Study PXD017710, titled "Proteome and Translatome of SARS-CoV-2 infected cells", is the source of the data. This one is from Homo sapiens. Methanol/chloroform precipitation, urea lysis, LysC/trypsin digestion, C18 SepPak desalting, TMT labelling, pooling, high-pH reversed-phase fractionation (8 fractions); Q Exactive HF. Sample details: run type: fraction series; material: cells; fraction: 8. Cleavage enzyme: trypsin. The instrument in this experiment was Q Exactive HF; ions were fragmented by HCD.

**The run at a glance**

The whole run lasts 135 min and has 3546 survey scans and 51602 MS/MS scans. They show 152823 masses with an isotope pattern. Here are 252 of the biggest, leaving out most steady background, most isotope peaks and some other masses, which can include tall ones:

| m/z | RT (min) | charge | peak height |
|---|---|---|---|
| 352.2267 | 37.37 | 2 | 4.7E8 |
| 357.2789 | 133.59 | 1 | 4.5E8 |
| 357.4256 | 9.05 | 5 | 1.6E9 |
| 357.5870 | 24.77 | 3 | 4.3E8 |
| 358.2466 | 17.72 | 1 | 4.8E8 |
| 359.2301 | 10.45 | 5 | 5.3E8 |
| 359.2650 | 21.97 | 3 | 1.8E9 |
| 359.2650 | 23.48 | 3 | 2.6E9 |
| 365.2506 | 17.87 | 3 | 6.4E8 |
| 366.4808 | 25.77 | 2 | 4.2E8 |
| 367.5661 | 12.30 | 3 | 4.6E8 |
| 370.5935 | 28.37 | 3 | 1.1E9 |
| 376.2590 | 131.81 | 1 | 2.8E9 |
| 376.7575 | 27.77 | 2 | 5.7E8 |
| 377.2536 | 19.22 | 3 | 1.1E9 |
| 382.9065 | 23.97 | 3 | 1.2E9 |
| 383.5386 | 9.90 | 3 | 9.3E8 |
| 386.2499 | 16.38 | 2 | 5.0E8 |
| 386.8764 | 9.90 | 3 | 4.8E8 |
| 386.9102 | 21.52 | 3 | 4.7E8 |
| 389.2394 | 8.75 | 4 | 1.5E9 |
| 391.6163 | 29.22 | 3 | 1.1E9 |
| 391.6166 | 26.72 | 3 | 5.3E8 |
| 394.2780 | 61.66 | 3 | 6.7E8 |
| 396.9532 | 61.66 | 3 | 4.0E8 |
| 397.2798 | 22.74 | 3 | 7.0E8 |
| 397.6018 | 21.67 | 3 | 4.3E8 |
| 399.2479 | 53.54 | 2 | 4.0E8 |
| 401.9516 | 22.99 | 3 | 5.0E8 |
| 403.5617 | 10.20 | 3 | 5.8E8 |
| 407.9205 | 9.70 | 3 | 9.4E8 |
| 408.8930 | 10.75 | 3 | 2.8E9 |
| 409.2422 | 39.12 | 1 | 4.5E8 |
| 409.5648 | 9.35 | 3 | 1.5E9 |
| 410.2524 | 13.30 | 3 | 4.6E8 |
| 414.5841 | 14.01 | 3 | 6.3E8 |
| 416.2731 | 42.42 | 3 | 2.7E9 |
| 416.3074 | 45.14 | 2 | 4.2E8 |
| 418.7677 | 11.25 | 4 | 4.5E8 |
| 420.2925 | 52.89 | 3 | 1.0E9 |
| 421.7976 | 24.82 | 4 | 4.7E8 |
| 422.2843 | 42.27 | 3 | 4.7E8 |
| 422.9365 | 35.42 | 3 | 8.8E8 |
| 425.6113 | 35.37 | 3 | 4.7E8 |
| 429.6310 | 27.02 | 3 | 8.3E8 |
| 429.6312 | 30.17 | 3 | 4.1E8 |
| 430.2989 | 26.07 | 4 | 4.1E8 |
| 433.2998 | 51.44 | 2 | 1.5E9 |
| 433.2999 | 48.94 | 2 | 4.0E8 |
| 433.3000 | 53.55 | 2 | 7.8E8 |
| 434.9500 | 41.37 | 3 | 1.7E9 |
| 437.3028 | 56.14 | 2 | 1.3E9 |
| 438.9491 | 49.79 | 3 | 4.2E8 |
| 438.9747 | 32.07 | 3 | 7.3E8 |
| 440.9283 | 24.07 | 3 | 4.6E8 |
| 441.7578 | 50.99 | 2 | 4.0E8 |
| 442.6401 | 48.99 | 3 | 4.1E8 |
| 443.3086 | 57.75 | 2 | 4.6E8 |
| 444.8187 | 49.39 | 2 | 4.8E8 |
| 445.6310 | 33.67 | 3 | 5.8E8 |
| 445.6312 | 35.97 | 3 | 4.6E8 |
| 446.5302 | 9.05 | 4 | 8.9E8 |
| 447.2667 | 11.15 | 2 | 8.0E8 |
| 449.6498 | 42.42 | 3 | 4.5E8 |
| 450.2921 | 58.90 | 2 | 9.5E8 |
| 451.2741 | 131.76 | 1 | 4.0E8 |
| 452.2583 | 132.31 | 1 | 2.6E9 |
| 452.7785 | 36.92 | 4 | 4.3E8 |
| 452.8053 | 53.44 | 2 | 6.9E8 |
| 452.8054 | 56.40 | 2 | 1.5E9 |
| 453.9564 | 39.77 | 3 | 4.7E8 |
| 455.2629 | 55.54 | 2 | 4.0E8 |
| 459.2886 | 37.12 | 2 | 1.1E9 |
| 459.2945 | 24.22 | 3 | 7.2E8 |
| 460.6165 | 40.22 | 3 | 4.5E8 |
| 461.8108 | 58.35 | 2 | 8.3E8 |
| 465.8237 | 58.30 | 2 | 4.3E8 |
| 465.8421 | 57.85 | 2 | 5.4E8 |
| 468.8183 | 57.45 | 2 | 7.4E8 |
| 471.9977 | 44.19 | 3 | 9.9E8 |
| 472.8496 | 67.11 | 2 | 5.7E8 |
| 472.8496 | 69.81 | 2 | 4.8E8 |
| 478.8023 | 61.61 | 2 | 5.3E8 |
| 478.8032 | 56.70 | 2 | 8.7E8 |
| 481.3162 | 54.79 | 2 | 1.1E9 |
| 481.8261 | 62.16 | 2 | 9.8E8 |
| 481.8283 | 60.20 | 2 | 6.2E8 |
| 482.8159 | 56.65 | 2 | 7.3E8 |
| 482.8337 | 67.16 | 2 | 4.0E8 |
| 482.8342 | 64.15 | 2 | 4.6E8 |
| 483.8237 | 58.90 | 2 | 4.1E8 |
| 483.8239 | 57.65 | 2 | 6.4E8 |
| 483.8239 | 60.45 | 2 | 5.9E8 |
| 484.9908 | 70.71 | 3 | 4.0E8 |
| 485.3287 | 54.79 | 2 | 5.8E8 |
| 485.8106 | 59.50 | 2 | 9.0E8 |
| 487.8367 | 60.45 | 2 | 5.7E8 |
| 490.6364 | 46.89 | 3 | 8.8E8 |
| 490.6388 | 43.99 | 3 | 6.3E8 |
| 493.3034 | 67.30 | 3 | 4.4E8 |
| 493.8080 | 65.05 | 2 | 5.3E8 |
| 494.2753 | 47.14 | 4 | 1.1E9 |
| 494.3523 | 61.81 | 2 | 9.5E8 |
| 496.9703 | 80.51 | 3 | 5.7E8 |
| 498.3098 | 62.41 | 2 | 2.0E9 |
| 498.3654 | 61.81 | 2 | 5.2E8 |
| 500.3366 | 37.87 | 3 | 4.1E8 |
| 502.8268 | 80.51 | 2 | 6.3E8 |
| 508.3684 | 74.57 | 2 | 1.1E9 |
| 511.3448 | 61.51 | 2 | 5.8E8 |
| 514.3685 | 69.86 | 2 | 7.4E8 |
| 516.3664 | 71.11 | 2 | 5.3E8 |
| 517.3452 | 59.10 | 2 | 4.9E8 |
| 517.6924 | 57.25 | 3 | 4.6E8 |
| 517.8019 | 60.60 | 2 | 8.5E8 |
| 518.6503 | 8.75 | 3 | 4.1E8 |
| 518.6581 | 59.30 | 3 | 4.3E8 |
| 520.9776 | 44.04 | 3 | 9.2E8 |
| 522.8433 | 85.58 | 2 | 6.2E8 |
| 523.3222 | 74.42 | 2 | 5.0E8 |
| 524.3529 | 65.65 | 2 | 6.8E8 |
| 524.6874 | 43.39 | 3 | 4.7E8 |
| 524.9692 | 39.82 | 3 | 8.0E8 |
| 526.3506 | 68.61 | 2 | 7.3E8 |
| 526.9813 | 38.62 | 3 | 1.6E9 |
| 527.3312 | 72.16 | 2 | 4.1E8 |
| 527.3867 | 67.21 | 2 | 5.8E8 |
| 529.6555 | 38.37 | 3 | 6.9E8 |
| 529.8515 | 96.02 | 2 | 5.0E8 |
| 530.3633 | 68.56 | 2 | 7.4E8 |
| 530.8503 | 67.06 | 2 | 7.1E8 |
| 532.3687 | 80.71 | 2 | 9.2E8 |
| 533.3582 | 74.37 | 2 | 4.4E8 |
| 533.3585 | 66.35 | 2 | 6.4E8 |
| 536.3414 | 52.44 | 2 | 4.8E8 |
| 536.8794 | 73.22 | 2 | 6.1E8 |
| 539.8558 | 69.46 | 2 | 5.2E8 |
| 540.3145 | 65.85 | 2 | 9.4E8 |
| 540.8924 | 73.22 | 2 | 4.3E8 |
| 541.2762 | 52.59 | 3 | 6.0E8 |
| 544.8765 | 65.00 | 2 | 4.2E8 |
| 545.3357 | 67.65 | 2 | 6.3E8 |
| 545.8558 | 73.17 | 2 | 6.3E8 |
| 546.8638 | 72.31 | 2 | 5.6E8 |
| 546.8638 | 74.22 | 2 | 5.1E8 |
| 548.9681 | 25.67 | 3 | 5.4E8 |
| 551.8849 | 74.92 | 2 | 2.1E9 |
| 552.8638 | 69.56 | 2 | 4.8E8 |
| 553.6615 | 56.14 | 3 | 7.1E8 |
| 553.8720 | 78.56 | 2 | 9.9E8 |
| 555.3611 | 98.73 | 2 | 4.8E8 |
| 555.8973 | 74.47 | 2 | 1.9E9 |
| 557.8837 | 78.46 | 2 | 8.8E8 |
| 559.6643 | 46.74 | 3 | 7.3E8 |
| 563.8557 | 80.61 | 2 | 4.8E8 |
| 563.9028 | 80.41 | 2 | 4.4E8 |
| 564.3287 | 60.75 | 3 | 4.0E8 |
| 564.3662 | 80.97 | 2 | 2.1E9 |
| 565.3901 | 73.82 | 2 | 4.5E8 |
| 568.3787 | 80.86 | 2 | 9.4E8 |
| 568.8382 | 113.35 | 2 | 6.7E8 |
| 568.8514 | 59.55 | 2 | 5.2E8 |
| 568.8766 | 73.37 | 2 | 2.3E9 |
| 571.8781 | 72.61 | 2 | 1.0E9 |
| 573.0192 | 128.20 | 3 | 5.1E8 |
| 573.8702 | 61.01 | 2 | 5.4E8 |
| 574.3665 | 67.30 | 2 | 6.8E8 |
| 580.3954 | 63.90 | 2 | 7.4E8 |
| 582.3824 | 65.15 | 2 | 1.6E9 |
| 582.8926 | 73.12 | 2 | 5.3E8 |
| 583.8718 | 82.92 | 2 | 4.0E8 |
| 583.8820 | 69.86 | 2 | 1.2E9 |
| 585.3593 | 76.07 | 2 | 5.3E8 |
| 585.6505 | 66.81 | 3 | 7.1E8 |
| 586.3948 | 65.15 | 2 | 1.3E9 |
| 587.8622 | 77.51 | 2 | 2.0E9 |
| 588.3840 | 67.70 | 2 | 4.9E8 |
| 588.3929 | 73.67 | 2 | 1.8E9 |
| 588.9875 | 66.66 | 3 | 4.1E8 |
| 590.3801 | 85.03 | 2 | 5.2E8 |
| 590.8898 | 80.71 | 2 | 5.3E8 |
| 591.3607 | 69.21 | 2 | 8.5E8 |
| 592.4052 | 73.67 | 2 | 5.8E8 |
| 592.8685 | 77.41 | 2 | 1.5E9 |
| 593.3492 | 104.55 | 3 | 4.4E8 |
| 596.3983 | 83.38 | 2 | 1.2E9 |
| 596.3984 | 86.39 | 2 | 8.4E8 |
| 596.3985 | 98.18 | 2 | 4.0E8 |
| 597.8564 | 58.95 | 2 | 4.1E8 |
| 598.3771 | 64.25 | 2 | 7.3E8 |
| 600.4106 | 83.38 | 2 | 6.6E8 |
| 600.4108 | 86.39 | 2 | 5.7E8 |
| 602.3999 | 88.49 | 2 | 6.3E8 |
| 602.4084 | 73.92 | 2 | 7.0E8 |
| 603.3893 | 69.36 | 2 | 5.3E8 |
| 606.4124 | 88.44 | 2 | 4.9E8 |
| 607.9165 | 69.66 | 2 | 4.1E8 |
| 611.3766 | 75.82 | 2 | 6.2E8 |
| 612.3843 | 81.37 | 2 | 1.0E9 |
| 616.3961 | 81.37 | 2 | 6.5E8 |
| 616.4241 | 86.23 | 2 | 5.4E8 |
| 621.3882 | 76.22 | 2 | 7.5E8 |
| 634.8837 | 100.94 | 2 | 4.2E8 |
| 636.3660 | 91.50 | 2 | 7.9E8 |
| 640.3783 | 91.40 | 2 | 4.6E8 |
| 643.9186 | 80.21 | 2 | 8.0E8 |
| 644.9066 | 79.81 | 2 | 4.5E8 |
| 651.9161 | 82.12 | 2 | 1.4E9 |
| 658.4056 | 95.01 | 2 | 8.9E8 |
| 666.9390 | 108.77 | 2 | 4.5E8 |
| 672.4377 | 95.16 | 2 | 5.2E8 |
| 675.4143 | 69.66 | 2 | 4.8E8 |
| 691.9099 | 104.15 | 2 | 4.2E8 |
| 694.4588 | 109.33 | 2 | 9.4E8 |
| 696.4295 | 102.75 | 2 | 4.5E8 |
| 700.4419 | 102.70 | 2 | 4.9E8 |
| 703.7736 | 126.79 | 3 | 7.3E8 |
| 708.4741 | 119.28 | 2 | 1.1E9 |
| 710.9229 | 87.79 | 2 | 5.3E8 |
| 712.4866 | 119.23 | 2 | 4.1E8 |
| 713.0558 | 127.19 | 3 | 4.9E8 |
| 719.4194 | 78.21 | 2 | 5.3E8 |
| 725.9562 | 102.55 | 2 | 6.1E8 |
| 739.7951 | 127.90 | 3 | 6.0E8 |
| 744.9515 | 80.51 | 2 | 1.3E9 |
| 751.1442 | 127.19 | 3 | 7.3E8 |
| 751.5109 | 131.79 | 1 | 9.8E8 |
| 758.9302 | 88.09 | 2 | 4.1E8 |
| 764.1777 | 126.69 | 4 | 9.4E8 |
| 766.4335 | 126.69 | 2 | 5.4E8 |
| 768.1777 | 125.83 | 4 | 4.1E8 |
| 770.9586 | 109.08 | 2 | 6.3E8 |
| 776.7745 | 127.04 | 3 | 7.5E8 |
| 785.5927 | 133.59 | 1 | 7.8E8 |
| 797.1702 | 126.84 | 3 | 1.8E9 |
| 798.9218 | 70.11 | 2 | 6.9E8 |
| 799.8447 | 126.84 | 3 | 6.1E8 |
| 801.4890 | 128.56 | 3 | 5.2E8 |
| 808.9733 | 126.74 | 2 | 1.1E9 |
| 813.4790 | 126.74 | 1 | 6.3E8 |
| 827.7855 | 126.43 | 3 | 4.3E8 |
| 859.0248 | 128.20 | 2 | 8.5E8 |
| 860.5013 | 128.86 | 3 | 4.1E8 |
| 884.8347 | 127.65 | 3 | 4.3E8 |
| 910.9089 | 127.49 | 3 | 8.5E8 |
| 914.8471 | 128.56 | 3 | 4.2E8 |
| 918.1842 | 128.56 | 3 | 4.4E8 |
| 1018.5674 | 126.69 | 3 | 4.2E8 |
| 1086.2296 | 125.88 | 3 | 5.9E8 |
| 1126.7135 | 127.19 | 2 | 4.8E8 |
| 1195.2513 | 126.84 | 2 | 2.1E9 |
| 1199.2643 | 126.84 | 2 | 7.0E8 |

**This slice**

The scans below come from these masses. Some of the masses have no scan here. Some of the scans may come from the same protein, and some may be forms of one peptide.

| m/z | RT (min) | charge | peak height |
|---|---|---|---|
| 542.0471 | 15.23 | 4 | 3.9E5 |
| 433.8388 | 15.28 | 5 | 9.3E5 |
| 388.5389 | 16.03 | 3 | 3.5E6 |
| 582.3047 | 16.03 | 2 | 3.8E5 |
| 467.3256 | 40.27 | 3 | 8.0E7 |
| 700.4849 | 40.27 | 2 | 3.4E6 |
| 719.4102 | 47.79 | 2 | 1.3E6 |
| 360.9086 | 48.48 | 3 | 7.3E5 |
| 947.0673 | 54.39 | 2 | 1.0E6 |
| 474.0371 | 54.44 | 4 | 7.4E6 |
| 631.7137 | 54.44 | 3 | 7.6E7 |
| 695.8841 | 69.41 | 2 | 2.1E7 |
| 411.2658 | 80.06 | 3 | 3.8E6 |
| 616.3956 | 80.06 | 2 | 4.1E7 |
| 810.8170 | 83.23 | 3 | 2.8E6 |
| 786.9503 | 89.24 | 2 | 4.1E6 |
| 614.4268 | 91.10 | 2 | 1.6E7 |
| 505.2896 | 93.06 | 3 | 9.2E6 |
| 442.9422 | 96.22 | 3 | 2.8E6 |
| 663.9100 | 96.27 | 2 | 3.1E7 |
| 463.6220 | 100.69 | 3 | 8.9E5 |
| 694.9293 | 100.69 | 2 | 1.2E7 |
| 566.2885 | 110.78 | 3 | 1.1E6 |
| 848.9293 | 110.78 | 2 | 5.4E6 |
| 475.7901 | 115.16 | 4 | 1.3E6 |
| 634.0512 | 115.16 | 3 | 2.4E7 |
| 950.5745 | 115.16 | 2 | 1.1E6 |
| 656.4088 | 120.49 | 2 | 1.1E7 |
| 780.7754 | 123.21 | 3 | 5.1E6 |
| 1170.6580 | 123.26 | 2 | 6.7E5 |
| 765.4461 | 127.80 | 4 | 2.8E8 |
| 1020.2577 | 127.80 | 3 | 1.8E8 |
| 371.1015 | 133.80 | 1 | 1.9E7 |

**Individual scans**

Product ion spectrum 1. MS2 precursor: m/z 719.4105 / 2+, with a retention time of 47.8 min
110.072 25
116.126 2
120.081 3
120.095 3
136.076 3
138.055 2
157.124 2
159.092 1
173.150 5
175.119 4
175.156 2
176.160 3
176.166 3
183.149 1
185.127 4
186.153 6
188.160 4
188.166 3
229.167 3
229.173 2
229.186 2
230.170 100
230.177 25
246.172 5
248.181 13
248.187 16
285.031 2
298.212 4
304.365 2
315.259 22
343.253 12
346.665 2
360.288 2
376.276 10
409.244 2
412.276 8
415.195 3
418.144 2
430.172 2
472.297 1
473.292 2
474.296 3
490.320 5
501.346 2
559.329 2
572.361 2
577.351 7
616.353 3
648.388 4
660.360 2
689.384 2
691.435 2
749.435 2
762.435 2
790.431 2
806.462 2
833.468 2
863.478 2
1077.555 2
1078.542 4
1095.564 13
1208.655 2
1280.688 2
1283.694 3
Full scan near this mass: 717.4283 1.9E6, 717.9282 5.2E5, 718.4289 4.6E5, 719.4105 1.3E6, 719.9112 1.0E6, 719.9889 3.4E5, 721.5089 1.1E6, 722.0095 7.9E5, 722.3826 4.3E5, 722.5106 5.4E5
Identified fragments: 136.08 -> immonium Y; 230.17 -> cleaved tag; 315.26 -> a1; 343.25 -> b1; 376.28 -> y1; 412.28 -> b2; 473.29 -> y2-NH3; 490.32 -> y2; 577.35 -> y3; 648.39 -> y4; 689.38 -> b4; 749.44 -> y5; 762.44 -> a5; 790.43 -> b5; 863.48 -> y6; 1077.56 -> y8-H2O; 1078.54 -> y8-NH3; 1095.56 -> y8
Candidates:
1. (+229.16)-LS(-18.01)YNTASNK(+229.16) | fairly high, 90%
Source protein: Large ribosomal subunit protein eL34 (RPL34, P49207)

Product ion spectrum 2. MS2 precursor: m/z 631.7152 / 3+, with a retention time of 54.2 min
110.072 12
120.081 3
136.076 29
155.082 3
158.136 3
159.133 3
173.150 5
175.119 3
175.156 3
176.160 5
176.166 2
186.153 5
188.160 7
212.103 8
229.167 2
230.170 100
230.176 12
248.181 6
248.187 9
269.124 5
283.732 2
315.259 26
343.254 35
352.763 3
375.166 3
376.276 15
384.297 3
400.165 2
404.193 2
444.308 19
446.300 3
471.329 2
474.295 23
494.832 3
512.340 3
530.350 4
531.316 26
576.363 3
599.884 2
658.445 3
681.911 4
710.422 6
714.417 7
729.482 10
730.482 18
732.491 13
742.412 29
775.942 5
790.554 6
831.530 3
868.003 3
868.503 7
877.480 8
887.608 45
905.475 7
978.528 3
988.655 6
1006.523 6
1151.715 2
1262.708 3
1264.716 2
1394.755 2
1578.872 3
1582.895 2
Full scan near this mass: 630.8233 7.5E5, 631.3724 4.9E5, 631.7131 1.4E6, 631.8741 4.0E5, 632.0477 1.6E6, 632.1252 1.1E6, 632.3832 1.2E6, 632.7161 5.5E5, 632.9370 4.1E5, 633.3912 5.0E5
Identified fragments: 136.08 -> immonium Y; 155.08 -> internal-GP; 212.10 -> internal-PN; 230.17 -> cleaved tag; 269.12 -> internal-GPN; 315.26 -> a1; 343.25 -> b1; 375.17 -> internal-PNY; 376.28 -> y1; 400.17 -> internal-MGPN; 444.31 -> y4++; 446.30 -> a2; 474.30 -> b2; 494.83 -> y5++; 512.34 -> internal-PGK(+229.16); 531.32 -> b3; 576.36 -> y6++; 681.91 -> y8++; 710.42 -> y9++; 714.42 -> a5; 742.41 -> b5; 775.94 -> y10++; 790.55 -> y3; 877.48 -> a6; 887.61 -> y4; 905.48 -> b6; 978.53 -> a7; 988.66 -> y5; 1006.52 -> b7; 1151.72 -> y6
Candidates:
1. (+229.16)-IMGPNYTPGK(+229.16)K(+229.16) | high, 99%
Source protein: Elongation factor 2 (EEF2, P13639)

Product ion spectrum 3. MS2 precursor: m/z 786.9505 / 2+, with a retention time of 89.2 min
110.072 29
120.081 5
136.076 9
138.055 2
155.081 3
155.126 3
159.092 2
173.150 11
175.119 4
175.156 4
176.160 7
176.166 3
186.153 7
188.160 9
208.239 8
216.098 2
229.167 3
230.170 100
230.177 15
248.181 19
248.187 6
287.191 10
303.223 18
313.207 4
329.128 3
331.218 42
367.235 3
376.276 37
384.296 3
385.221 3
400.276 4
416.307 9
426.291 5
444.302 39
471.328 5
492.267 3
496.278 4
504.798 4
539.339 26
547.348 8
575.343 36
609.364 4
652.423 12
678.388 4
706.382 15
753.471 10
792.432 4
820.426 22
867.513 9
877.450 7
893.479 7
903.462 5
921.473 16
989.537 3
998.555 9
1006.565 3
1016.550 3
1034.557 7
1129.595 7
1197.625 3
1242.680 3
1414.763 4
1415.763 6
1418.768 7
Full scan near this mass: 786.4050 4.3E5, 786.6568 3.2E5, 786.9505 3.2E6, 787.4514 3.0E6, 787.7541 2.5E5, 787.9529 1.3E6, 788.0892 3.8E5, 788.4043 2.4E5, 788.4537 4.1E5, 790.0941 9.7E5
Identified fragments: 136.08 -> immonium Y; 216.10 -> internal-NT; 230.17 -> cleaved tag; 303.22 -> a1; 331.22 -> b1; 376.28 -> y1; 416.31 -> a2; 426.29 -> b2-H2O; 444.30 -> b2; 539.34 -> y2; 547.35 -> a3; 575.34 -> b3; 652.42 -> y3; 678.39 -> a4; 706.38 -> b4; 753.47 -> y4; 792.43 -> a5; 820.43 -> b5; 867.51 -> y5; 893.48 -> a6; 903.46 -> b6-H2O; 921.47 -> b6; 998.56 -> y6; 1006.57 -> a7; 1016.55 -> b7-H2O; 1034.56 -> b7; 1129.60 -> y7; 1197.63 -> b8; 1242.68 -> y8
Candidates:
1. (+229.16)-TLMMNTLYK(+229.16) | high, 99%
Source protein: Inner nuclear membrane protein Man1 (LEMD3, Q9Y2U8)

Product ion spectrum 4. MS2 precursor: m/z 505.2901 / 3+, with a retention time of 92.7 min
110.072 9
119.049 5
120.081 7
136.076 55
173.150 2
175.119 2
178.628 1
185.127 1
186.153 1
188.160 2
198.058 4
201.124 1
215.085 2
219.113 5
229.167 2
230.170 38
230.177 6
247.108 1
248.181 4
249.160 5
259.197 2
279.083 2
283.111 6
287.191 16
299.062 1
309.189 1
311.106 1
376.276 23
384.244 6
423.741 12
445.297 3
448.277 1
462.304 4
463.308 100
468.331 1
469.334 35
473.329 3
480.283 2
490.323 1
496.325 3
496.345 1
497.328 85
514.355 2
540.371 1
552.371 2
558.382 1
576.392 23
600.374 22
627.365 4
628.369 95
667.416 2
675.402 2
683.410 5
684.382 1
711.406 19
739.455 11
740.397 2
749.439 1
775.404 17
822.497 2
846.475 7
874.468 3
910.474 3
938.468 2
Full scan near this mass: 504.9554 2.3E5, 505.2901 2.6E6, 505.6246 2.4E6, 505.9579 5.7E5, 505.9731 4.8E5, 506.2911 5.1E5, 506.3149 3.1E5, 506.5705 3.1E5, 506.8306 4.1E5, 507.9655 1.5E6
Identified fragments: 136.08 -> immonium Y; 201.12 -> internal-IS; 230.17 -> cleaved tag; 259.20 -> a1; 279.08 -> internal-MM(+15.99); 283.11 -> internal-M(+15.99)Y-CO; 287.19 -> b1; 311.11 -> internal-M(+15.99)Y; 376.28 -> y1; 384.24 -> b2; 445.30 -> y2-H2O; 463.31 -> y2; 469.33 -> a3; 497.33 -> b3; 558.38 -> y3-H2O; 576.39 -> y3; 600.37 -> a4; 628.37 -> b4; 711.41 -> b5-CH4SO; 739.46 -> y4; 775.40 -> b5; 822.50 -> y5-CH4SO; 874.47 -> b6-CH4SO; 910.47 -> a6; 938.47 -> b6
Candidates:
1. (+229.16)-GPLMM(+15.99)YISK(+229.16) | high, 99%
Source protein: Elongation factor 2 (EEF2, P13639)

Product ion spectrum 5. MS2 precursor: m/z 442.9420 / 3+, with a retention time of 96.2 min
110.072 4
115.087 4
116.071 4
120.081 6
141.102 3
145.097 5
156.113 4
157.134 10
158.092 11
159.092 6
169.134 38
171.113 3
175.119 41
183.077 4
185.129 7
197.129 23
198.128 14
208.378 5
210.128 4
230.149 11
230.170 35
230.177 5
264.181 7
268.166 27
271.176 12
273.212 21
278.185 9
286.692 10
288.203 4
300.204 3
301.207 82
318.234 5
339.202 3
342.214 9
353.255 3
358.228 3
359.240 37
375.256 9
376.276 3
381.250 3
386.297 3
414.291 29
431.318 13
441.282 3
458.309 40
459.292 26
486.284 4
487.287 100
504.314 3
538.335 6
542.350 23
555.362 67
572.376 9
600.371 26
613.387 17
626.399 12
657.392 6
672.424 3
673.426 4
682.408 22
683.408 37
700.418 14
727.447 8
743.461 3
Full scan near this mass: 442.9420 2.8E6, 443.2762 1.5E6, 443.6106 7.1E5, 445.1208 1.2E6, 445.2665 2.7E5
Identified fragments: 157.13 -> internal-AL-CO; 158.09 -> y1-NH3; 159.09 -> immonium W; 169.13 -> internal-PV-CO; 171.11 -> internal-VA; 175.12 -> y1; 185.13 -> internal-AL; 197.13 -> internal-PV; 230.17 -> cleaved tag; 268.17 -> internal-APV; 271.18 -> y2-NH3; 273.21 -> a1; 278.19 -> y5++; 288.20 -> y2; 301.21 -> b1; 339.20 -> internal-APVA; 342.21 -> y3-NH3; 359.24 -> y3; 381.25 -> internal-PVAL; 441.28 -> y4-NH3; 458.31 -> y4; 459.29 -> a2; 487.29 -> b2; 538.34 -> y5-NH3; 555.36 -> y5; 572.38 -> a3; 600.37 -> b3; 626.40 -> y6; 683.41 -> b4-H2O; 727.45 -> y7
Candidates:
1. (+229.16)-AWITAPVALR | high, 99%
Source protein: Desmoglein-2 (DSG2, Q14126)

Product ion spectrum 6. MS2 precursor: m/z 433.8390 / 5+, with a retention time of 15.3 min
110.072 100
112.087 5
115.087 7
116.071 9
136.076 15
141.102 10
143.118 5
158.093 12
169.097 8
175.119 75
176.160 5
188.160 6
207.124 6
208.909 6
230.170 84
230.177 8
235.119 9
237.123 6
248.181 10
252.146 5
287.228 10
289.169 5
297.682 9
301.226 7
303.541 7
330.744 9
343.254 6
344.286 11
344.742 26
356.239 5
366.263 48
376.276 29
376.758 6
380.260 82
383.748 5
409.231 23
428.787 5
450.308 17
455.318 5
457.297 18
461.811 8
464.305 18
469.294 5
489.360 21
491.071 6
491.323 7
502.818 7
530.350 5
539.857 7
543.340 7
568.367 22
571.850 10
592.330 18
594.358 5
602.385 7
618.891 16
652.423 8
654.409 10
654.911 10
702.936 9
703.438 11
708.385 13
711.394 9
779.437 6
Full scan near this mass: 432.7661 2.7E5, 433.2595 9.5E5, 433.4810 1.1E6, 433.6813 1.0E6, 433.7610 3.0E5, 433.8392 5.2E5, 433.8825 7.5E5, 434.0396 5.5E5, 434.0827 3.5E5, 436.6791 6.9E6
Identified fragments: 110.07 -> immonium H; 136.08 -> immonium Y; 230.17 -> cleaved tag; 289.17 -> b3-NH3++; 297.68 -> b3++; 343.25 -> b1; 376.28 -> y1; 457.30 -> b2; 489.36 -> y2; 594.36 -> b3; 652.42 -> y3; 779.44 -> b5
Candidates:
1. (+229.16)-INHANHTGSNHTYLK(+229.16) | high, 99%
Source protein: Inner nuclear membrane protein Man1 (LEMD3, Q9Y2U8)

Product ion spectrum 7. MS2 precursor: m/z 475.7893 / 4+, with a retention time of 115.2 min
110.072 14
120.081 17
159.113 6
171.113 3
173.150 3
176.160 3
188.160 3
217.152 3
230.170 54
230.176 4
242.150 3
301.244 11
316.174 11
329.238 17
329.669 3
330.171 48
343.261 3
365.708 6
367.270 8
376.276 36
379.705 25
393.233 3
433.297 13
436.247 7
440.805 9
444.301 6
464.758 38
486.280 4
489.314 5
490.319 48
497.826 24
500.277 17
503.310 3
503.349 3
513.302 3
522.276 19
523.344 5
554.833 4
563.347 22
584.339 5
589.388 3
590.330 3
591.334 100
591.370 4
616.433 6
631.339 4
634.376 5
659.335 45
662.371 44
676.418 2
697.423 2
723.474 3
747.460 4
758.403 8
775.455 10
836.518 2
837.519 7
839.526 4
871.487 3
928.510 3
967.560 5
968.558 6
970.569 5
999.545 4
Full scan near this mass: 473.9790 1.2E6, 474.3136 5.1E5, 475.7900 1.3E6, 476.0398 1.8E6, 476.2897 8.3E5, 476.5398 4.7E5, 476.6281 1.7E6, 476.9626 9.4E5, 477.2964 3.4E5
Identified fragments: 120.08 -> immonium F; 230.17 -> cleaved tag; 301.24 -> a1; 329.24 -> b1; 367.27 -> y2++; 376.28 -> y1; 440.81 -> y3++; 489.31 -> y4-NH3++; 497.83 -> y4++; 554.83 -> y5-NH3++; 563.35 -> y5++; 591.33 -> b3; 634.38 -> a4; 662.37 -> b4; 747.46 -> a5; 775.46 -> b5
Candidates:
1. (+229.16)-VFDAIMNFK(+229.16)K(+229.16) | high, 99%
Source protein: Elongation factor 2 (EEF2, P13639)

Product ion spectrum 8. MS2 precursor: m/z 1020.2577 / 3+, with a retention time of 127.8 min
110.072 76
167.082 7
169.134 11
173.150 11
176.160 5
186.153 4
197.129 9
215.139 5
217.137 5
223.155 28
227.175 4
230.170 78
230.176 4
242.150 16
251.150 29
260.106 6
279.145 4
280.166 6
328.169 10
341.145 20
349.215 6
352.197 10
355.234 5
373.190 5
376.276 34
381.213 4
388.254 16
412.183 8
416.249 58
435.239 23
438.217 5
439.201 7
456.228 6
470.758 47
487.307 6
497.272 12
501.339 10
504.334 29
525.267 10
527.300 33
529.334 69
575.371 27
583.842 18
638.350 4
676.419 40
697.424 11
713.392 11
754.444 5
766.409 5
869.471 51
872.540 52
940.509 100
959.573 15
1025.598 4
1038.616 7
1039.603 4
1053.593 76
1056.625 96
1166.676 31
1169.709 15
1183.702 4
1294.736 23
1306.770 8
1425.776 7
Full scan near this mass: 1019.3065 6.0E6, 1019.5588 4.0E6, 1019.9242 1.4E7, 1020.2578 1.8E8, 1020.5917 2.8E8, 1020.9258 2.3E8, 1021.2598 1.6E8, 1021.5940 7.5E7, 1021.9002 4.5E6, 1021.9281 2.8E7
Identified fragments: 110.07 -> immonium H; 169.13 -> internal-PV-CO; 197.13 -> internal-PV; 215.14 -> internal-IT; 223.16 -> internal-IH-CO; 227.18 -> internal-LL; 230.17 -> cleaved tag; 242.15 -> internal-LQ; 251.15 -> internal-IH; 260.11 -> internal-QM; 341.15 -> internal-PAGD; 352.20 -> internal-TIH; 355.23 -> internal-LLQ; 373.19 -> internal-LQM; 376.28 -> y1; 381.21 -> internal-PSPV; 412.18 -> internal-PAGDA; 416.25 -> b1; 487.31 -> y2-NH3; 497.27 -> internal-PVTAQ; 501.34 -> a2; 504.33 -> y2; 525.27 -> internal-PAGDAL; 529.33 -> b2; 575.37 -> y3; 676.42 -> y4; 697.42 -> b4; 754.44 -> b5; 869.47 -> b6; 872.54 -> y6; 940.51 -> b7; 959.57 -> y7; 1025.60 -> a8; 1038.62 -> y8-H2O; 1039.60 -> y8-NH3; 1053.59 -> b8; 1056.63 -> y8; 1166.68 -> b9; 1169.71 -> y9; 1294.74 -> b10; 1306.77 -> y10; 1425.78 -> b11
Candidates:
1. (+229.16)-WLPAGDALLQMITIHLPSPVTAQK(+229.16) | high, 99%
Source protein: Elongation factor 2 (EEF2, P13639)

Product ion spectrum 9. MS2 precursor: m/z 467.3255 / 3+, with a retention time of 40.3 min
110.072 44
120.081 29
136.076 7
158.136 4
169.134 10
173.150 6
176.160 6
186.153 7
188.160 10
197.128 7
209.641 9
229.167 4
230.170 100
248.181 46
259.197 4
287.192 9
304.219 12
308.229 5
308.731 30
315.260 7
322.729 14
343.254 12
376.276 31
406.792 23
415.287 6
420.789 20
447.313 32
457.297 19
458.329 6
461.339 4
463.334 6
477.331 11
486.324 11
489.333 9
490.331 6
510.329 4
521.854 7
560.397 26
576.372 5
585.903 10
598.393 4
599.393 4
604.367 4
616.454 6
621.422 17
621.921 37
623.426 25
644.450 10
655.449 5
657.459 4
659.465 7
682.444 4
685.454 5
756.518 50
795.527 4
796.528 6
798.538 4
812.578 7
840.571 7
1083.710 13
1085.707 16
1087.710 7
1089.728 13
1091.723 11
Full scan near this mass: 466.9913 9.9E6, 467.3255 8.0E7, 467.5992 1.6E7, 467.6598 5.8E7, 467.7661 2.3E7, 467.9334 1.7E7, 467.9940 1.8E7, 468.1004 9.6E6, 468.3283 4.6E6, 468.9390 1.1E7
Identified fragments: 230.17 -> cleaved tag; 259.20 -> a1; 287.19 -> b1; 322.73 -> b2++; 376.28 -> y1; 420.79 -> b4++; 447.31 -> y2; 477.33 -> b5++; 560.40 -> y3; 616.45 -> a2; 644.45 -> b2; 659.47 -> y4; 756.52 -> y5; 812.58 -> a4; 840.57 -> b4
Candidates:
1. (+229.16)-GK(+229.16)PVLAK(+229.16) | high, 99%
Source protein: L-aminoadipate-semialdehyde dehydrogenase-phosphopantetheinyl transferase (AASDHPPT, Q9NRN7)

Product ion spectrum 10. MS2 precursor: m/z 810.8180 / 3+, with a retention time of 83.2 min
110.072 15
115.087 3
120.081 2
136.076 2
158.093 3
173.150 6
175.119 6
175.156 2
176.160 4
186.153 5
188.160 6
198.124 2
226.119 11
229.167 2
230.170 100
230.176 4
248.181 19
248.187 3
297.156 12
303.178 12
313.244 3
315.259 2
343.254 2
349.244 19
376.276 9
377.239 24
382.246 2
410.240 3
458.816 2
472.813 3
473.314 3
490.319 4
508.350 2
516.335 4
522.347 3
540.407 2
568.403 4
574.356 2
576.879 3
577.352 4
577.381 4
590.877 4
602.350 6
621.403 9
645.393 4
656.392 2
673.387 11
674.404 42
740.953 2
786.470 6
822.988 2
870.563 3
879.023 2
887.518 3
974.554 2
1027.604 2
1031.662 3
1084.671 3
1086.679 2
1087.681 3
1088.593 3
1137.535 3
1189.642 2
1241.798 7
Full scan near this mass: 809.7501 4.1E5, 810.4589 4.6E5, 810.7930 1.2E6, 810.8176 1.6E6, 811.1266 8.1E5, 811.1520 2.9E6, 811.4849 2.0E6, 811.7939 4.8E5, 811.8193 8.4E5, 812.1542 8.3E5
Identified fragments: 120.08 -> immonium F; 230.17 -> cleaved tag; 297.16 -> internal-PQA; 349.24 -> a1; 376.28 -> y1; 377.24 -> b1; 410.24 -> internal-PQAL; 490.32 -> y2; 516.34 -> y5++; 568.40 -> internal-PLK(+229.16); 574.36 -> a3; 577.35 -> y3; 602.35 -> b3; 621.40 -> y7++; 645.39 -> a4; 656.39 -> y4-H2O; 673.39 -> b4; 674.40 -> y4; 786.47 -> b5; 822.99 -> y11++; 879.02 -> b12++; 887.52 -> b6; 974.55 -> b7; 1027.60 -> y15++; 1031.66 -> y5; 1088.59 -> b8; 1189.64 -> b9; 1241.80 -> y7
Candidates:
1. (+229.16)-FPQALTSNTPLK(+229.16)PSNK(+229.16) | high, 99%
Source protein: Inner nuclear membrane protein Man1 (LEMD3, Q9Y2U8)

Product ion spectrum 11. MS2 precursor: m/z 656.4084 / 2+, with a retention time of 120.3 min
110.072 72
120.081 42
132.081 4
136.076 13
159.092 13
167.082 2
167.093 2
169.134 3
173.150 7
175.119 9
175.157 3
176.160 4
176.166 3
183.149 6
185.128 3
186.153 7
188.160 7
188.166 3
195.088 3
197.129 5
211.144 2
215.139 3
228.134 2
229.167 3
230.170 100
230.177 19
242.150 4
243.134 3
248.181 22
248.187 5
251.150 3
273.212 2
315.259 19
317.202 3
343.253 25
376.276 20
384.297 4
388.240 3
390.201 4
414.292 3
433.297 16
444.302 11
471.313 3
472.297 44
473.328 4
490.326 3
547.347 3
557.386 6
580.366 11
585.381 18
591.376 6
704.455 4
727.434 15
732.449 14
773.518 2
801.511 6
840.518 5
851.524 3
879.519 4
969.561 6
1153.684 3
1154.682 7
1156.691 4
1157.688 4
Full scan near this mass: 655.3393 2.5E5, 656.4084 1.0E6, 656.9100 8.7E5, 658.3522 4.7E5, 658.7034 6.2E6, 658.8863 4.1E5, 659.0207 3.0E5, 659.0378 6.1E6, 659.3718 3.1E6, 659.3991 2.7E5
Identified fragments: 120.08 -> immonium F; 230.17 -> cleaved tag; 315.26 -> a1; 343.25 -> b1; 376.28 -> y1; 390.20 -> internal-EIF; 433.30 -> y2; 444.30 -> a2; 472.30 -> b2; 557.39 -> a3; 580.37 -> y3; 585.38 -> b3; 704.46 -> a4; 727.43 -> y4; 732.45 -> b4; 840.52 -> y5; 851.52 -> a5; 879.52 -> b5; 969.56 -> y6
Candidates:
1. (+229.16)-LEIFFGK(+229.16) | high, 99%
Source protein: Interferon-induced 35 kDa protein (IFI35, P80217)

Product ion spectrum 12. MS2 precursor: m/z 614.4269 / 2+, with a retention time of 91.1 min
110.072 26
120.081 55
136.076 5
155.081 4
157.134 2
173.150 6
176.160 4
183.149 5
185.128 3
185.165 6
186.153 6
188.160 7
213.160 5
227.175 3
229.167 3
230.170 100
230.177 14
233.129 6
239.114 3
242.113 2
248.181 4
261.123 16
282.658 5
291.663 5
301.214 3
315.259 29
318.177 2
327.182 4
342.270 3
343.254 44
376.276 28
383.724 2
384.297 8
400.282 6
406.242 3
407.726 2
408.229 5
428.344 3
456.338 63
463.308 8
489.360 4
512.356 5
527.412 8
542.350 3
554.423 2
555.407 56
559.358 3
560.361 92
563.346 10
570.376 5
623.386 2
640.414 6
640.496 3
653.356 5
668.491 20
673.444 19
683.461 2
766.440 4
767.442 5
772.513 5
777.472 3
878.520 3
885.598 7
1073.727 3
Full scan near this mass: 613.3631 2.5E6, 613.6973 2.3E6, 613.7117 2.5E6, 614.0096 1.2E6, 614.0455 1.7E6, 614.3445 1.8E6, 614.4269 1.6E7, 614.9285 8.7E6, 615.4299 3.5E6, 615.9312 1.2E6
Identified fragments: 185.17 -> internal-LV-CO; 213.16 -> internal-LV; 230.17 -> cleaved tag; 315.26 -> a1; 343.25 -> b1; 376.28 -> y1; 428.34 -> a2; 456.34 -> b2; 463.31 -> y2; 527.41 -> a3; 542.35 -> y3-H2O; 555.41 -> b3; 560.36 -> y3; 640.50 -> a4; 668.49 -> b4; 673.44 -> y4; 772.51 -> y5; 885.60 -> y6
Candidates:
1. (+229.16)-ILVIPSK(+229.16) | high, 99%
Source protein: Inner nuclear membrane protein Man1 (LEMD3, Q9Y2U8)

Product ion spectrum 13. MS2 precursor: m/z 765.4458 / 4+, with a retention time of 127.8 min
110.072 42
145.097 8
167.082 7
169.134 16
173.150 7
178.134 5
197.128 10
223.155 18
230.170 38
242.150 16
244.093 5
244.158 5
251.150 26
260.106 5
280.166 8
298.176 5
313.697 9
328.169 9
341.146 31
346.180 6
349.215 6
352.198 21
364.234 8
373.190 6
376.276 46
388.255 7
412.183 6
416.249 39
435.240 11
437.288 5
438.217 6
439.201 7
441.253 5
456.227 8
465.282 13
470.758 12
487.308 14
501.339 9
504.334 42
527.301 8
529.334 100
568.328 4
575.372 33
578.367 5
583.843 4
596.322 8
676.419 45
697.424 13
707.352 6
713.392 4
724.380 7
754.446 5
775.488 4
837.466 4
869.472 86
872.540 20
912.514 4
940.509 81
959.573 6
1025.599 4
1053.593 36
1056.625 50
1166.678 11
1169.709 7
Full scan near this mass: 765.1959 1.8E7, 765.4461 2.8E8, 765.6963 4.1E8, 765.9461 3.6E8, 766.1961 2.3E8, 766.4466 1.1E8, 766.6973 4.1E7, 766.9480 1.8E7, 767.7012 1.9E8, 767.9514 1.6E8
Same neutral mass as scan 8, at another charge and at about the same time. Shared peaks include scan 8's y1, y2, y3, y4, y6, y7, y8 and y9.
Identified fragments: 110.07 -> immonium H; 169.13 -> internal-PV-CO; 197.13 -> internal-PV; 223.16 -> internal-IH-CO; 230.17 -> cleaved tag; 242.15 -> internal-LQ; 244.09 -> internal-AGD; 244.16 -> y2-NH3++; 251.15 -> internal-IH; 260.11 -> internal-QM; 280.17 -> internal-LPS-H2O; 298.18 -> internal-LPS; 328.17 -> internal-MIT-H2O; 341.15 -> internal-PAGD; 346.18 -> internal-MIT; 352.20 -> internal-TIH; 364.23 -> internal-IHL; 373.19 -> internal-LQM; 376.28 -> y1; 412.18 -> internal-PAGDA; 416.25 -> b1; 465.28 -> internal-ITIH; 487.31 -> y2-NH3; 501.34 -> a2; 504.33 -> y2; 529.33 -> b2; 575.37 -> y3; 676.42 -> y4; 697.42 -> b4; 754.45 -> b5; 775.49 -> y5; 869.47 -> b6; 872.54 -> y6; 912.51 -> a7; 940.51 -> b7; 959.57 -> y7; 1025.60 -> a8; 1053.59 -> b8; 1056.63 -> y8; 1166.68 -> b9; 1169.71 -> y9
Candidates:
1. (+229.16)-WLPAGDALLQMITIHLPSPVTAQK(+229.16) | high, 99%
Source protein: Elongation factor 2 (EEF2, P13639)

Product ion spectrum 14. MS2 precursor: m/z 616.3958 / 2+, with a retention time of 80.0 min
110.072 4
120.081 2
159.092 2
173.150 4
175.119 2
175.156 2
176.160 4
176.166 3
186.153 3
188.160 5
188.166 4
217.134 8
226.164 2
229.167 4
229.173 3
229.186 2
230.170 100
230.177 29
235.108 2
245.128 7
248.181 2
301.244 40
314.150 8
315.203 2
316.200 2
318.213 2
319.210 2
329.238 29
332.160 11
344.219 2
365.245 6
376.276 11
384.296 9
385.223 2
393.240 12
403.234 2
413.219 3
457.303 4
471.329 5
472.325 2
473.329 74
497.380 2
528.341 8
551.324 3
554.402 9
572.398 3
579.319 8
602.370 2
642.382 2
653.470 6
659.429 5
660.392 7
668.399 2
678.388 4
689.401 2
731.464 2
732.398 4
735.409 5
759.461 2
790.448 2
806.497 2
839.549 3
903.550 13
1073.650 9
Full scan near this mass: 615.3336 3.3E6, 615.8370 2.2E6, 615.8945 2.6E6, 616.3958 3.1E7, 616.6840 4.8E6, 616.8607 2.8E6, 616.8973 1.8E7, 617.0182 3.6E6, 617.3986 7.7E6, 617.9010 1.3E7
Identified fragments: 120.08 -> immonium F; 230.17 -> cleaved tag; 301.24 -> a1; 314.15 -> internal-PFS-H2O; 329.24 -> b1; 332.16 -> internal-PFS; 376.28 -> y1; 473.33 -> y2; 572.40 -> y3; 642.38 -> b4-H2O; 659.43 -> y4; 660.39 -> b4; 731.46 -> a5; 759.46 -> b5; 806.50 -> y5; 903.55 -> y6
Candidates:
1. (+229.16)-VPFSVPK(+229.16) | high, 99%
Source protein: Interferon-induced 35 kDa protein (IFI35, P80217)

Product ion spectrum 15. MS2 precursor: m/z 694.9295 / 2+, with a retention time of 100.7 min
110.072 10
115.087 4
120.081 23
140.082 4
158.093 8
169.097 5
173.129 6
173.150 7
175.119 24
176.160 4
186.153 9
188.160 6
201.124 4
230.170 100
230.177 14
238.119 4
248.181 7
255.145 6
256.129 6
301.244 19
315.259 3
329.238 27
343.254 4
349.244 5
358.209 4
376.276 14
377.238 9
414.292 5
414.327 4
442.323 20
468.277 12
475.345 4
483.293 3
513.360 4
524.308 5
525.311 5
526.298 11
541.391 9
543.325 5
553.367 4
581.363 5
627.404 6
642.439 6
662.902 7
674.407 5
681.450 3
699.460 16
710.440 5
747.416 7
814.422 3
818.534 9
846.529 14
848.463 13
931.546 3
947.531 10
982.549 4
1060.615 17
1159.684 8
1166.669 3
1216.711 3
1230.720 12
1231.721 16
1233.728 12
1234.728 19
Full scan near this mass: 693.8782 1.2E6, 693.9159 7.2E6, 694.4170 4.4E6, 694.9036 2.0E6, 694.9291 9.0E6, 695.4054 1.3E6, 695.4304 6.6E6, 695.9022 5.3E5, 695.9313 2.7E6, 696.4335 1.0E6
Identified fragments: 120.08 -> immonium F; 158.09 -> y1-NH3; 175.12 -> y1; 230.17 -> cleaved tag; 238.12 -> internal-PAS-H2O; 256.13 -> internal-PAS; 301.24 -> a1; 329.24 -> b1; 358.21 -> y3-NH3; 414.33 -> a2; 442.32 -> b2; 525.31 -> y5-H2O; 526.30 -> y5-NH3; 541.39 -> b3; 543.33 -> y5; 642.44 -> b4; 681.45 -> b5-H2O; 699.46 -> b5; 747.42 -> y7; 818.53 -> a6; 846.53 -> b6; 848.46 -> y8; 947.53 -> y9; 1060.62 -> y10
Candidates:
1. (+229.16)-VLVTGFPASLR | high, 99%
Source protein: Interferon-induced 35 kDa protein (IFI35, P80217)

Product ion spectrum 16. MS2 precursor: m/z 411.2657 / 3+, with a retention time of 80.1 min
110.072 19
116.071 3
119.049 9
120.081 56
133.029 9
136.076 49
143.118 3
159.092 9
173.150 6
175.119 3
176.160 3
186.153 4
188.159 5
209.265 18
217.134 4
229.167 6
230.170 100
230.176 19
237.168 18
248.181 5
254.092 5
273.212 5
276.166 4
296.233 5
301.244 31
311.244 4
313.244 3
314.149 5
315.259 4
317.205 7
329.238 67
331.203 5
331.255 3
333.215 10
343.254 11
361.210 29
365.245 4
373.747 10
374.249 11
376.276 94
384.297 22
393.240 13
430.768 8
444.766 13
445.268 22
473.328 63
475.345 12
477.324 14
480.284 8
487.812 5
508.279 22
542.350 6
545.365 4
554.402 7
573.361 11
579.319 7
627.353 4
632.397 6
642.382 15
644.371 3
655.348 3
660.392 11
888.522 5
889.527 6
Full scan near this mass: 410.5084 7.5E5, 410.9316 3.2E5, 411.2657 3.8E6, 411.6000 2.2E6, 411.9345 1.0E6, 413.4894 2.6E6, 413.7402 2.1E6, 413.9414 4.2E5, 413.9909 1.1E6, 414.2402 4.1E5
Same neutral mass as scan 14, in a different charge state and at about the same time. Shared peaks include that scan's b1, b4, y1 and y2.
Identified fragments: 120.08 -> immonium F; 230.17 -> cleaved tag; 237.17 -> y2++; 301.24 -> a1; 329.24 -> b1; 376.28 -> y1; 473.33 -> y2; 545.37 -> a3; 573.36 -> b3; 632.40 -> a4; 642.38 -> b4-H2O; 660.39 -> b4
Candidates:
1. (+229.16)-VPFSVPK(+229.16) | fairly high, 95%
Source protein: Interferon-induced 35 kDa protein (IFI35, P80217)

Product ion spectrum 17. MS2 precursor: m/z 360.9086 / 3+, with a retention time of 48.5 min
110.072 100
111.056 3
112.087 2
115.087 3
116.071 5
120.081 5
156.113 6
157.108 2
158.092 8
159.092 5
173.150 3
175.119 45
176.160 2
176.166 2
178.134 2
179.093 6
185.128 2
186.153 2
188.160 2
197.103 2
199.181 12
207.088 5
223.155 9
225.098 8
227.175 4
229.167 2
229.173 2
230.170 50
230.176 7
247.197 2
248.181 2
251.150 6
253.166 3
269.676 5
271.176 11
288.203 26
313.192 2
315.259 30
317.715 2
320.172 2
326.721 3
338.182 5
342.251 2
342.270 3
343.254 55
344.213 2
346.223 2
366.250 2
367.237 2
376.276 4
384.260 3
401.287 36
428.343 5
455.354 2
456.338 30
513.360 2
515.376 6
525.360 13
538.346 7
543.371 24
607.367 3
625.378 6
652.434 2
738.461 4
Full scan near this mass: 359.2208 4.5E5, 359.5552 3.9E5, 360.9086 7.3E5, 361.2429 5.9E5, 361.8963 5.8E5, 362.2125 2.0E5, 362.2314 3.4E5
Identified fragments: 110.07 -> immonium H; 112.09 -> immonium R-NH3; 157.11 -> y1-H2O; 158.09 -> y1-NH3; 175.12 -> y1; 197.10 -> internal-SH-CO; 199.18 -> internal-II-CO; 207.09 -> internal-SH-H2O; 223.16 -> internal-HI-CO; 225.10 -> internal-SH; 227.18 -> internal-II; 230.17 -> cleaved tag; 251.15 -> internal-HI; 269.68 -> y4++; 271.18 -> y2-NH3; 288.20 -> y2; 313.19 -> y5++; 315.26 -> a1; 320.17 -> internal-ISH-H2O; 338.18 -> internal-ISH; 343.25 -> b1; 384.26 -> y3-NH3; 401.29 -> y3; 428.34 -> a2; 456.34 -> b2; 515.38 -> a3; 525.36 -> b3-H2O; 538.35 -> y4; 543.37 -> b3; 607.37 -> y5-H2O; 625.38 -> y5; 738.46 -> y6
Candidates:
1. (+229.16)-IISHIIR | fairly high, 90%
2. (+229.16)-LLSHLLR | very low, 5%
Source protein: Neurobeachin-like protein 1 (NBEAL1, Q6ZS30) (or a close relative)

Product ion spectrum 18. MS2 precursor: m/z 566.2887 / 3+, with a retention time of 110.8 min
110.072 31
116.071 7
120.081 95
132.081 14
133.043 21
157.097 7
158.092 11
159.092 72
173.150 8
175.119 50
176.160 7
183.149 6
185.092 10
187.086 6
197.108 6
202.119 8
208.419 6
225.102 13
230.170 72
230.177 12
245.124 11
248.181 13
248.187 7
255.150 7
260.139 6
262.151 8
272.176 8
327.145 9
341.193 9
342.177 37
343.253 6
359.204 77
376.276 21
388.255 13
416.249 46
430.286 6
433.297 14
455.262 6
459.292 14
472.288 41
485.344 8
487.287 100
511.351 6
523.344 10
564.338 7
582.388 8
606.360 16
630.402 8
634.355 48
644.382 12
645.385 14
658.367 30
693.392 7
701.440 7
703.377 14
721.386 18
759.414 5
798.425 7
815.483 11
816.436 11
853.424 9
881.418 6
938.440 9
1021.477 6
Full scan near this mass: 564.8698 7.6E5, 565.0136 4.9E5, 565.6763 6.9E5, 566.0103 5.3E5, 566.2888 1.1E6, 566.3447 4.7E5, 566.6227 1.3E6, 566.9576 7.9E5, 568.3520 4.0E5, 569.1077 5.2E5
Identified fragments: 120.08 -> immonium F; 133.04 -> immonium C(cam); 157.10 -> internal-PS-CO; 158.09 -> y1-NH3; 159.09 -> immonium W; 175.12 -> y1; 185.09 -> internal-PS; 230.17 -> cleaved tag; 245.12 -> y2-NH3; 262.15 -> y2; 341.19 -> y3-H2O; 342.18 -> y3-NH3; 359.20 -> y3; 388.26 -> a1; 416.25 -> b1; 455.26 -> y4-NH3; 459.29 -> a2; 472.29 -> y4; 487.29 -> b2; 606.36 -> a3; 634.36 -> b3; 658.37 -> y5; 693.39 -> a4; 703.38 -> b4-H2O; 721.39 -> b4; 759.41 -> y6; 798.43 -> y7-H2O; 816.44 -> y7; 853.42 -> a5; 881.42 -> b5; 938.44 -> b6; 1021.48 -> b7-H2O
Candidates:
1. (+229.16)-WAFSC(+57.02)GTWLPSR | high, 99%
Source protein: L-aminoadipate-semialdehyde dehydrogenase-phosphopantetheinyl transferase (AASDHPPT, Q9NRN7)

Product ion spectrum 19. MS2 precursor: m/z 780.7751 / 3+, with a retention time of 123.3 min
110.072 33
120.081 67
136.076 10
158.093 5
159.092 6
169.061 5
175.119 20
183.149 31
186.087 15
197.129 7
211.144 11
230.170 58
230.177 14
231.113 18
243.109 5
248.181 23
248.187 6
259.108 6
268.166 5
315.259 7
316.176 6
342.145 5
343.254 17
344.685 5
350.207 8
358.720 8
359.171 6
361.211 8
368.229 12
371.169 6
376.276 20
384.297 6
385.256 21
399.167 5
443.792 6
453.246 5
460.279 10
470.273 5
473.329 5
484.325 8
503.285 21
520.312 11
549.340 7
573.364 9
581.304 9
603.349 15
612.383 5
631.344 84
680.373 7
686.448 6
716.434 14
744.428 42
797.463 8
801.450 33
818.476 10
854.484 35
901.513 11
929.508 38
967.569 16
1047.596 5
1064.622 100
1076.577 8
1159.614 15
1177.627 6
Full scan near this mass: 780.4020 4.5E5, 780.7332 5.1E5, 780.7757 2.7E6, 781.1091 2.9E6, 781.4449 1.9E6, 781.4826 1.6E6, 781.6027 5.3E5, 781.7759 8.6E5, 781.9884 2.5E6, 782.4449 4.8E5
Identified fragments: 120.08 -> immonium F; 158.09 -> y1-NH3; 175.12 -> y1; 183.15 -> internal-PL-CO; 186.09 -> internal-GQ; 197.13 -> internal-VP; 211.14 -> internal-PL; 230.17 -> cleaved tag; 243.11 -> internal-GGQ; 268.17 -> internal-PLG; 315.26 -> a1; 343.25 -> b1; 368.23 -> y3-NH3; 371.17 -> internal-GGQQ; 385.26 -> y3; 453.25 -> internal-QQVP; 484.33 -> y4; 503.29 -> b2; 581.30 -> internal-PLGGQQ; 603.35 -> a3; 612.38 -> y5; 631.34 -> b3; 716.43 -> a4; 744.43 -> b4; 797.46 -> y7; 801.45 -> b5; 854.48 -> y8; 901.51 -> a6; 929.51 -> b6; 967.57 -> y9; 1047.60 -> y10-NH3; 1064.62 -> y10; 1076.58 -> b7; 1159.61 -> b8-H2O; 1177.63 -> b8
Candidates:
1. (+229.16)-LC(+57.02)QIGQFTVPLGGQQVPLR | high, 99%
Source protein: Interferon-induced 35 kDa protein (IFI35, P80217)

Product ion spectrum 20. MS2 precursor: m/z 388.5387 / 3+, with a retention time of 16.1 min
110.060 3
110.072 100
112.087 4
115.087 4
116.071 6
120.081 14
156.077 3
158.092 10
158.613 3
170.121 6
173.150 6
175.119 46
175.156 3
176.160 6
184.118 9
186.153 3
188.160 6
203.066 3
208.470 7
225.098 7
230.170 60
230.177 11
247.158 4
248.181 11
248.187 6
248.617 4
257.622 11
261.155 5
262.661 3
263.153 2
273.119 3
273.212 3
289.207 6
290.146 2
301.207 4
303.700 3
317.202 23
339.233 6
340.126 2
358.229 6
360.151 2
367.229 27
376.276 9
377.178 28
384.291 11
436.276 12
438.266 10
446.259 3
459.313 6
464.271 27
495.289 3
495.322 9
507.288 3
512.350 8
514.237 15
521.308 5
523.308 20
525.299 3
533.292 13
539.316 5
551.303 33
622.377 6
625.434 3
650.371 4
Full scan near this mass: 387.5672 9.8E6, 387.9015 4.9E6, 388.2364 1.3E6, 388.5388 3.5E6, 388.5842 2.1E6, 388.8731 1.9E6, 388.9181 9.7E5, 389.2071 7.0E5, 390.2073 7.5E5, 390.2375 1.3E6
Identified fragments: 110.07 -> immonium H; 112.09 -> immonium R-NH3; 120.08 -> immonium F; 158.09 -> y1-NH3; 175.12 -> y1; 203.07 -> internal-SD; 225.10 -> internal-HS; 230.17 -> cleaved tag; 248.62 -> y4-H2O++; 257.62 -> y4++; 273.12 -> y2-NH3; 289.21 -> a1; 290.15 -> y2; 317.20 -> b1; 340.13 -> internal-HSD; 360.15 -> y3-NH3; 377.18 -> y3; 436.28 -> a2; 446.26 -> b2-H2O; 464.27 -> b2; 514.24 -> y4; 523.31 -> a3; 533.29 -> b3-H2O; 551.30 -> b3; 622.38 -> a4; 650.37 -> b4
Candidates:
1. (+229.16)-SFSVHSDR | high, 99%
Source protein: Neurobeachin-like protein 1 (NBEAL1, Q6ZS30)

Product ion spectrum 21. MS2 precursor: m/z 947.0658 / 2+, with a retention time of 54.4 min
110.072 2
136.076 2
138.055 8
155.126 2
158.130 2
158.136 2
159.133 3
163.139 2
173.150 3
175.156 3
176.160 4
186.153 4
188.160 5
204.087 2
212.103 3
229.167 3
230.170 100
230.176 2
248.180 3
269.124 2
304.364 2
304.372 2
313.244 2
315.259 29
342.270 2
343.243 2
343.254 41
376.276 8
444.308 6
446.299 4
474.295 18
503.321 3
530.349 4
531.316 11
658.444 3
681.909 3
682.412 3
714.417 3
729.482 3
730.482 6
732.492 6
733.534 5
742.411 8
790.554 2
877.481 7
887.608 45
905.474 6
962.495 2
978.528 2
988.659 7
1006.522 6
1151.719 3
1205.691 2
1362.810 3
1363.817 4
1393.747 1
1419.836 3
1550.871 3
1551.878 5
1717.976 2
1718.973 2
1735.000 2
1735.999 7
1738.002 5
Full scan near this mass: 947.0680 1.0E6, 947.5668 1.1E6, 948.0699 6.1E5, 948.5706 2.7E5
Same neutral mass as scan 2, in a different charge state and at about the same time. Recurring here: scan 2's b6, b7, y1, y3, y4, y5, y6 and y8++.
Identified fragments: 136.08 -> immonium Y; 212.10 -> internal-PN; 230.17 -> cleaved tag; 269.12 -> internal-GPN; 315.26 -> a1; 343.25 -> b1; 376.28 -> y1; 446.30 -> a2; 474.30 -> b2; 503.32 -> a3; 531.32 -> b3; 681.91 -> y8++; 682.41 -> y8++ iso1; 714.42 -> a5; 733.53 -> y2; 742.41 -> b5; 790.55 -> y3; 877.48 -> a6; 887.61 -> y4; 905.47 -> b6; 978.53 -> a7; 988.66 -> y5; 1006.52 -> b7; 1151.72 -> y6; 1362.81 -> y8; 1363.82 -> y8 iso1; 1419.84 -> y9; 1550.87 -> y10
Candidates:
1. (+229.16)-IMGPNYTPGK(+229.16)K(+229.16) | high, 99%
Source protein: Elongation factor 2 (EEF2, P13639)

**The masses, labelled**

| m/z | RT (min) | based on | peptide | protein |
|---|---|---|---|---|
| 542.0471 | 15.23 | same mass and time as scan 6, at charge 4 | (+229.16)-INHANHTGSNHTYLK(+229.16) | LEMD3 |
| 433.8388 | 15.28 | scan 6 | (+229.16)-INHANHTGSNHTYLK(+229.16) | LEMD3 |
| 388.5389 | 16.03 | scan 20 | (+229.16)-SFSVHSDR | NBEAL1 |
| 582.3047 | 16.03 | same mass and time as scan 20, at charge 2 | (+229.16)-SFSVHSDR | NBEAL1 |
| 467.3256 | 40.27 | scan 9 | (+229.16)-GK(+229.16)PVLAK(+229.16) | AASDHPPT |
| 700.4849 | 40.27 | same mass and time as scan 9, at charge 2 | (+229.16)-GK(+229.16)PVLAK(+229.16) | AASDHPPT |
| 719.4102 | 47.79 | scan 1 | (+229.16)-LS(-18.01)YNTASNK(+229.16) | RPL34 |
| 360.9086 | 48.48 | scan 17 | (+229.16)-IISHIIR | NBEAL1 (or a close relative) |
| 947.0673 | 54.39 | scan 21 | (+229.16)-IMGPNYTPGK(+229.16)K(+229.16) | EEF2 |
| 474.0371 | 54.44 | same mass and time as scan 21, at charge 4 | (+229.16)-IMGPNYTPGK(+229.16)K(+229.16) | EEF2 |
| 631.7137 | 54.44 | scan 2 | (+229.16)-IMGPNYTPGK(+229.16)K(+229.16) | EEF2 |
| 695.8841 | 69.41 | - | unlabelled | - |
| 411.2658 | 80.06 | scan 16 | (+229.16)-VPFSVPK(+229.16) | IFI35 |
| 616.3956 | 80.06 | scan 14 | (+229.16)-VPFSVPK(+229.16) | IFI35 |
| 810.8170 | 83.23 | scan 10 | (+229.16)-FPQALTSNTPLK(+229.16)PSNK(+229.16) | LEMD3 |
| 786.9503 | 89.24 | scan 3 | (+229.16)-TLMMNTLYK(+229.16) | LEMD3 |
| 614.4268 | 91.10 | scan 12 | (+229.16)-ILVIPSK(+229.16) | LEMD3 |
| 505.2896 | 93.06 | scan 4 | (+229.16)-GPLMM(+15.99)YISK(+229.16) | EEF2 |
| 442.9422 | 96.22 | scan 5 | (+229.16)-AWITAPVALR | DSG2 |
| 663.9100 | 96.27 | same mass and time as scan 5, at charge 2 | (+229.16)-AWITAPVALR | DSG2 |
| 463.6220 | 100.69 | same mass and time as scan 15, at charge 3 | (+229.16)-VLVTGFPASLR | IFI35 |
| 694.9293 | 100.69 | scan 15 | (+229.16)-VLVTGFPASLR | IFI35 |
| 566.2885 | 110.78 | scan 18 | (+229.16)-WAFSC(+57.02)GTWLPSR | AASDHPPT |
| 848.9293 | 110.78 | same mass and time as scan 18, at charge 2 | (+229.16)-WAFSC(+57.02)GTWLPSR | AASDHPPT |
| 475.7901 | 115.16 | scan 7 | (+229.16)-VFDAIMNFK(+229.16)K(+229.16) | EEF2 |
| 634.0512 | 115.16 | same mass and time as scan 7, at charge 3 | (+229.16)-VFDAIMNFK(+229.16)K(+229.16) | EEF2 |
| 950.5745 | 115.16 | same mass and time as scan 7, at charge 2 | (+229.16)-VFDAIMNFK(+229.16)K(+229.16) | EEF2 |
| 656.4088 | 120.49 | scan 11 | (+229.16)-LEIFFGK(+229.16) | IFI35 |
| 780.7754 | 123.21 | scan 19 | (+229.16)-LC(+57.02)QIGQFTVPLGGQQVPLR | IFI35 |
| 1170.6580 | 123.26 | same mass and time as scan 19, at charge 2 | (+229.16)-LC(+57.02)QIGQFTVPLGGQQVPLR | IFI35 |
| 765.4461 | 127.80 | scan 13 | (+229.16)-WLPAGDALLQMITIHLPSPVTAQK(+229.16) | EEF2 |
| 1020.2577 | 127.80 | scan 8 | (+229.16)-WLPAGDALLQMITIHLPSPVTAQK(+229.16) | EEF2 |
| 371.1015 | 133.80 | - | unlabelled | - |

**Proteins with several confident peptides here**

- Scans 2, 4, 7, 8, 13 and 21: 4 peptides of Elongation factor 2 (EEF2, P13639). These scans cover residues 300-309, 343-366, 392-400 and 429-439 of its 858 residues.
- Scans 3, 6, 10 and 12: 4 peptides of Inner nuclear membrane protein Man1 (LEMD3, Q9Y2U8). These scans cover residues 424-438, 525-533, 757-763 and 875-890 of its 911 residues.
- Scans 9 and 18: 2 peptides of L-aminoadipate-semialdehyde dehydrogenase-phosphopantetheinyl transferase (AASDHPPT, Q9NRN7). These scans cover residues 19-30 and 90-96 of its 309 residues.
- Scans 11, 14, 15, 16 and 19: 4 peptides of Interferon-induced 35 kDa protein (IFI35, P80217). These scans cover residues 41-47, 135-145, 155-161 and 192-210 of its 286 residues.
- Scans 17 and 20: 2 peptides of Neurobeachin-like protein 1 (NBEAL1, Q6ZS30). These scans cover residues 1406-1413 and 2433-2439 of its 2694 residues. 1 of the peptides could also come from a close relative.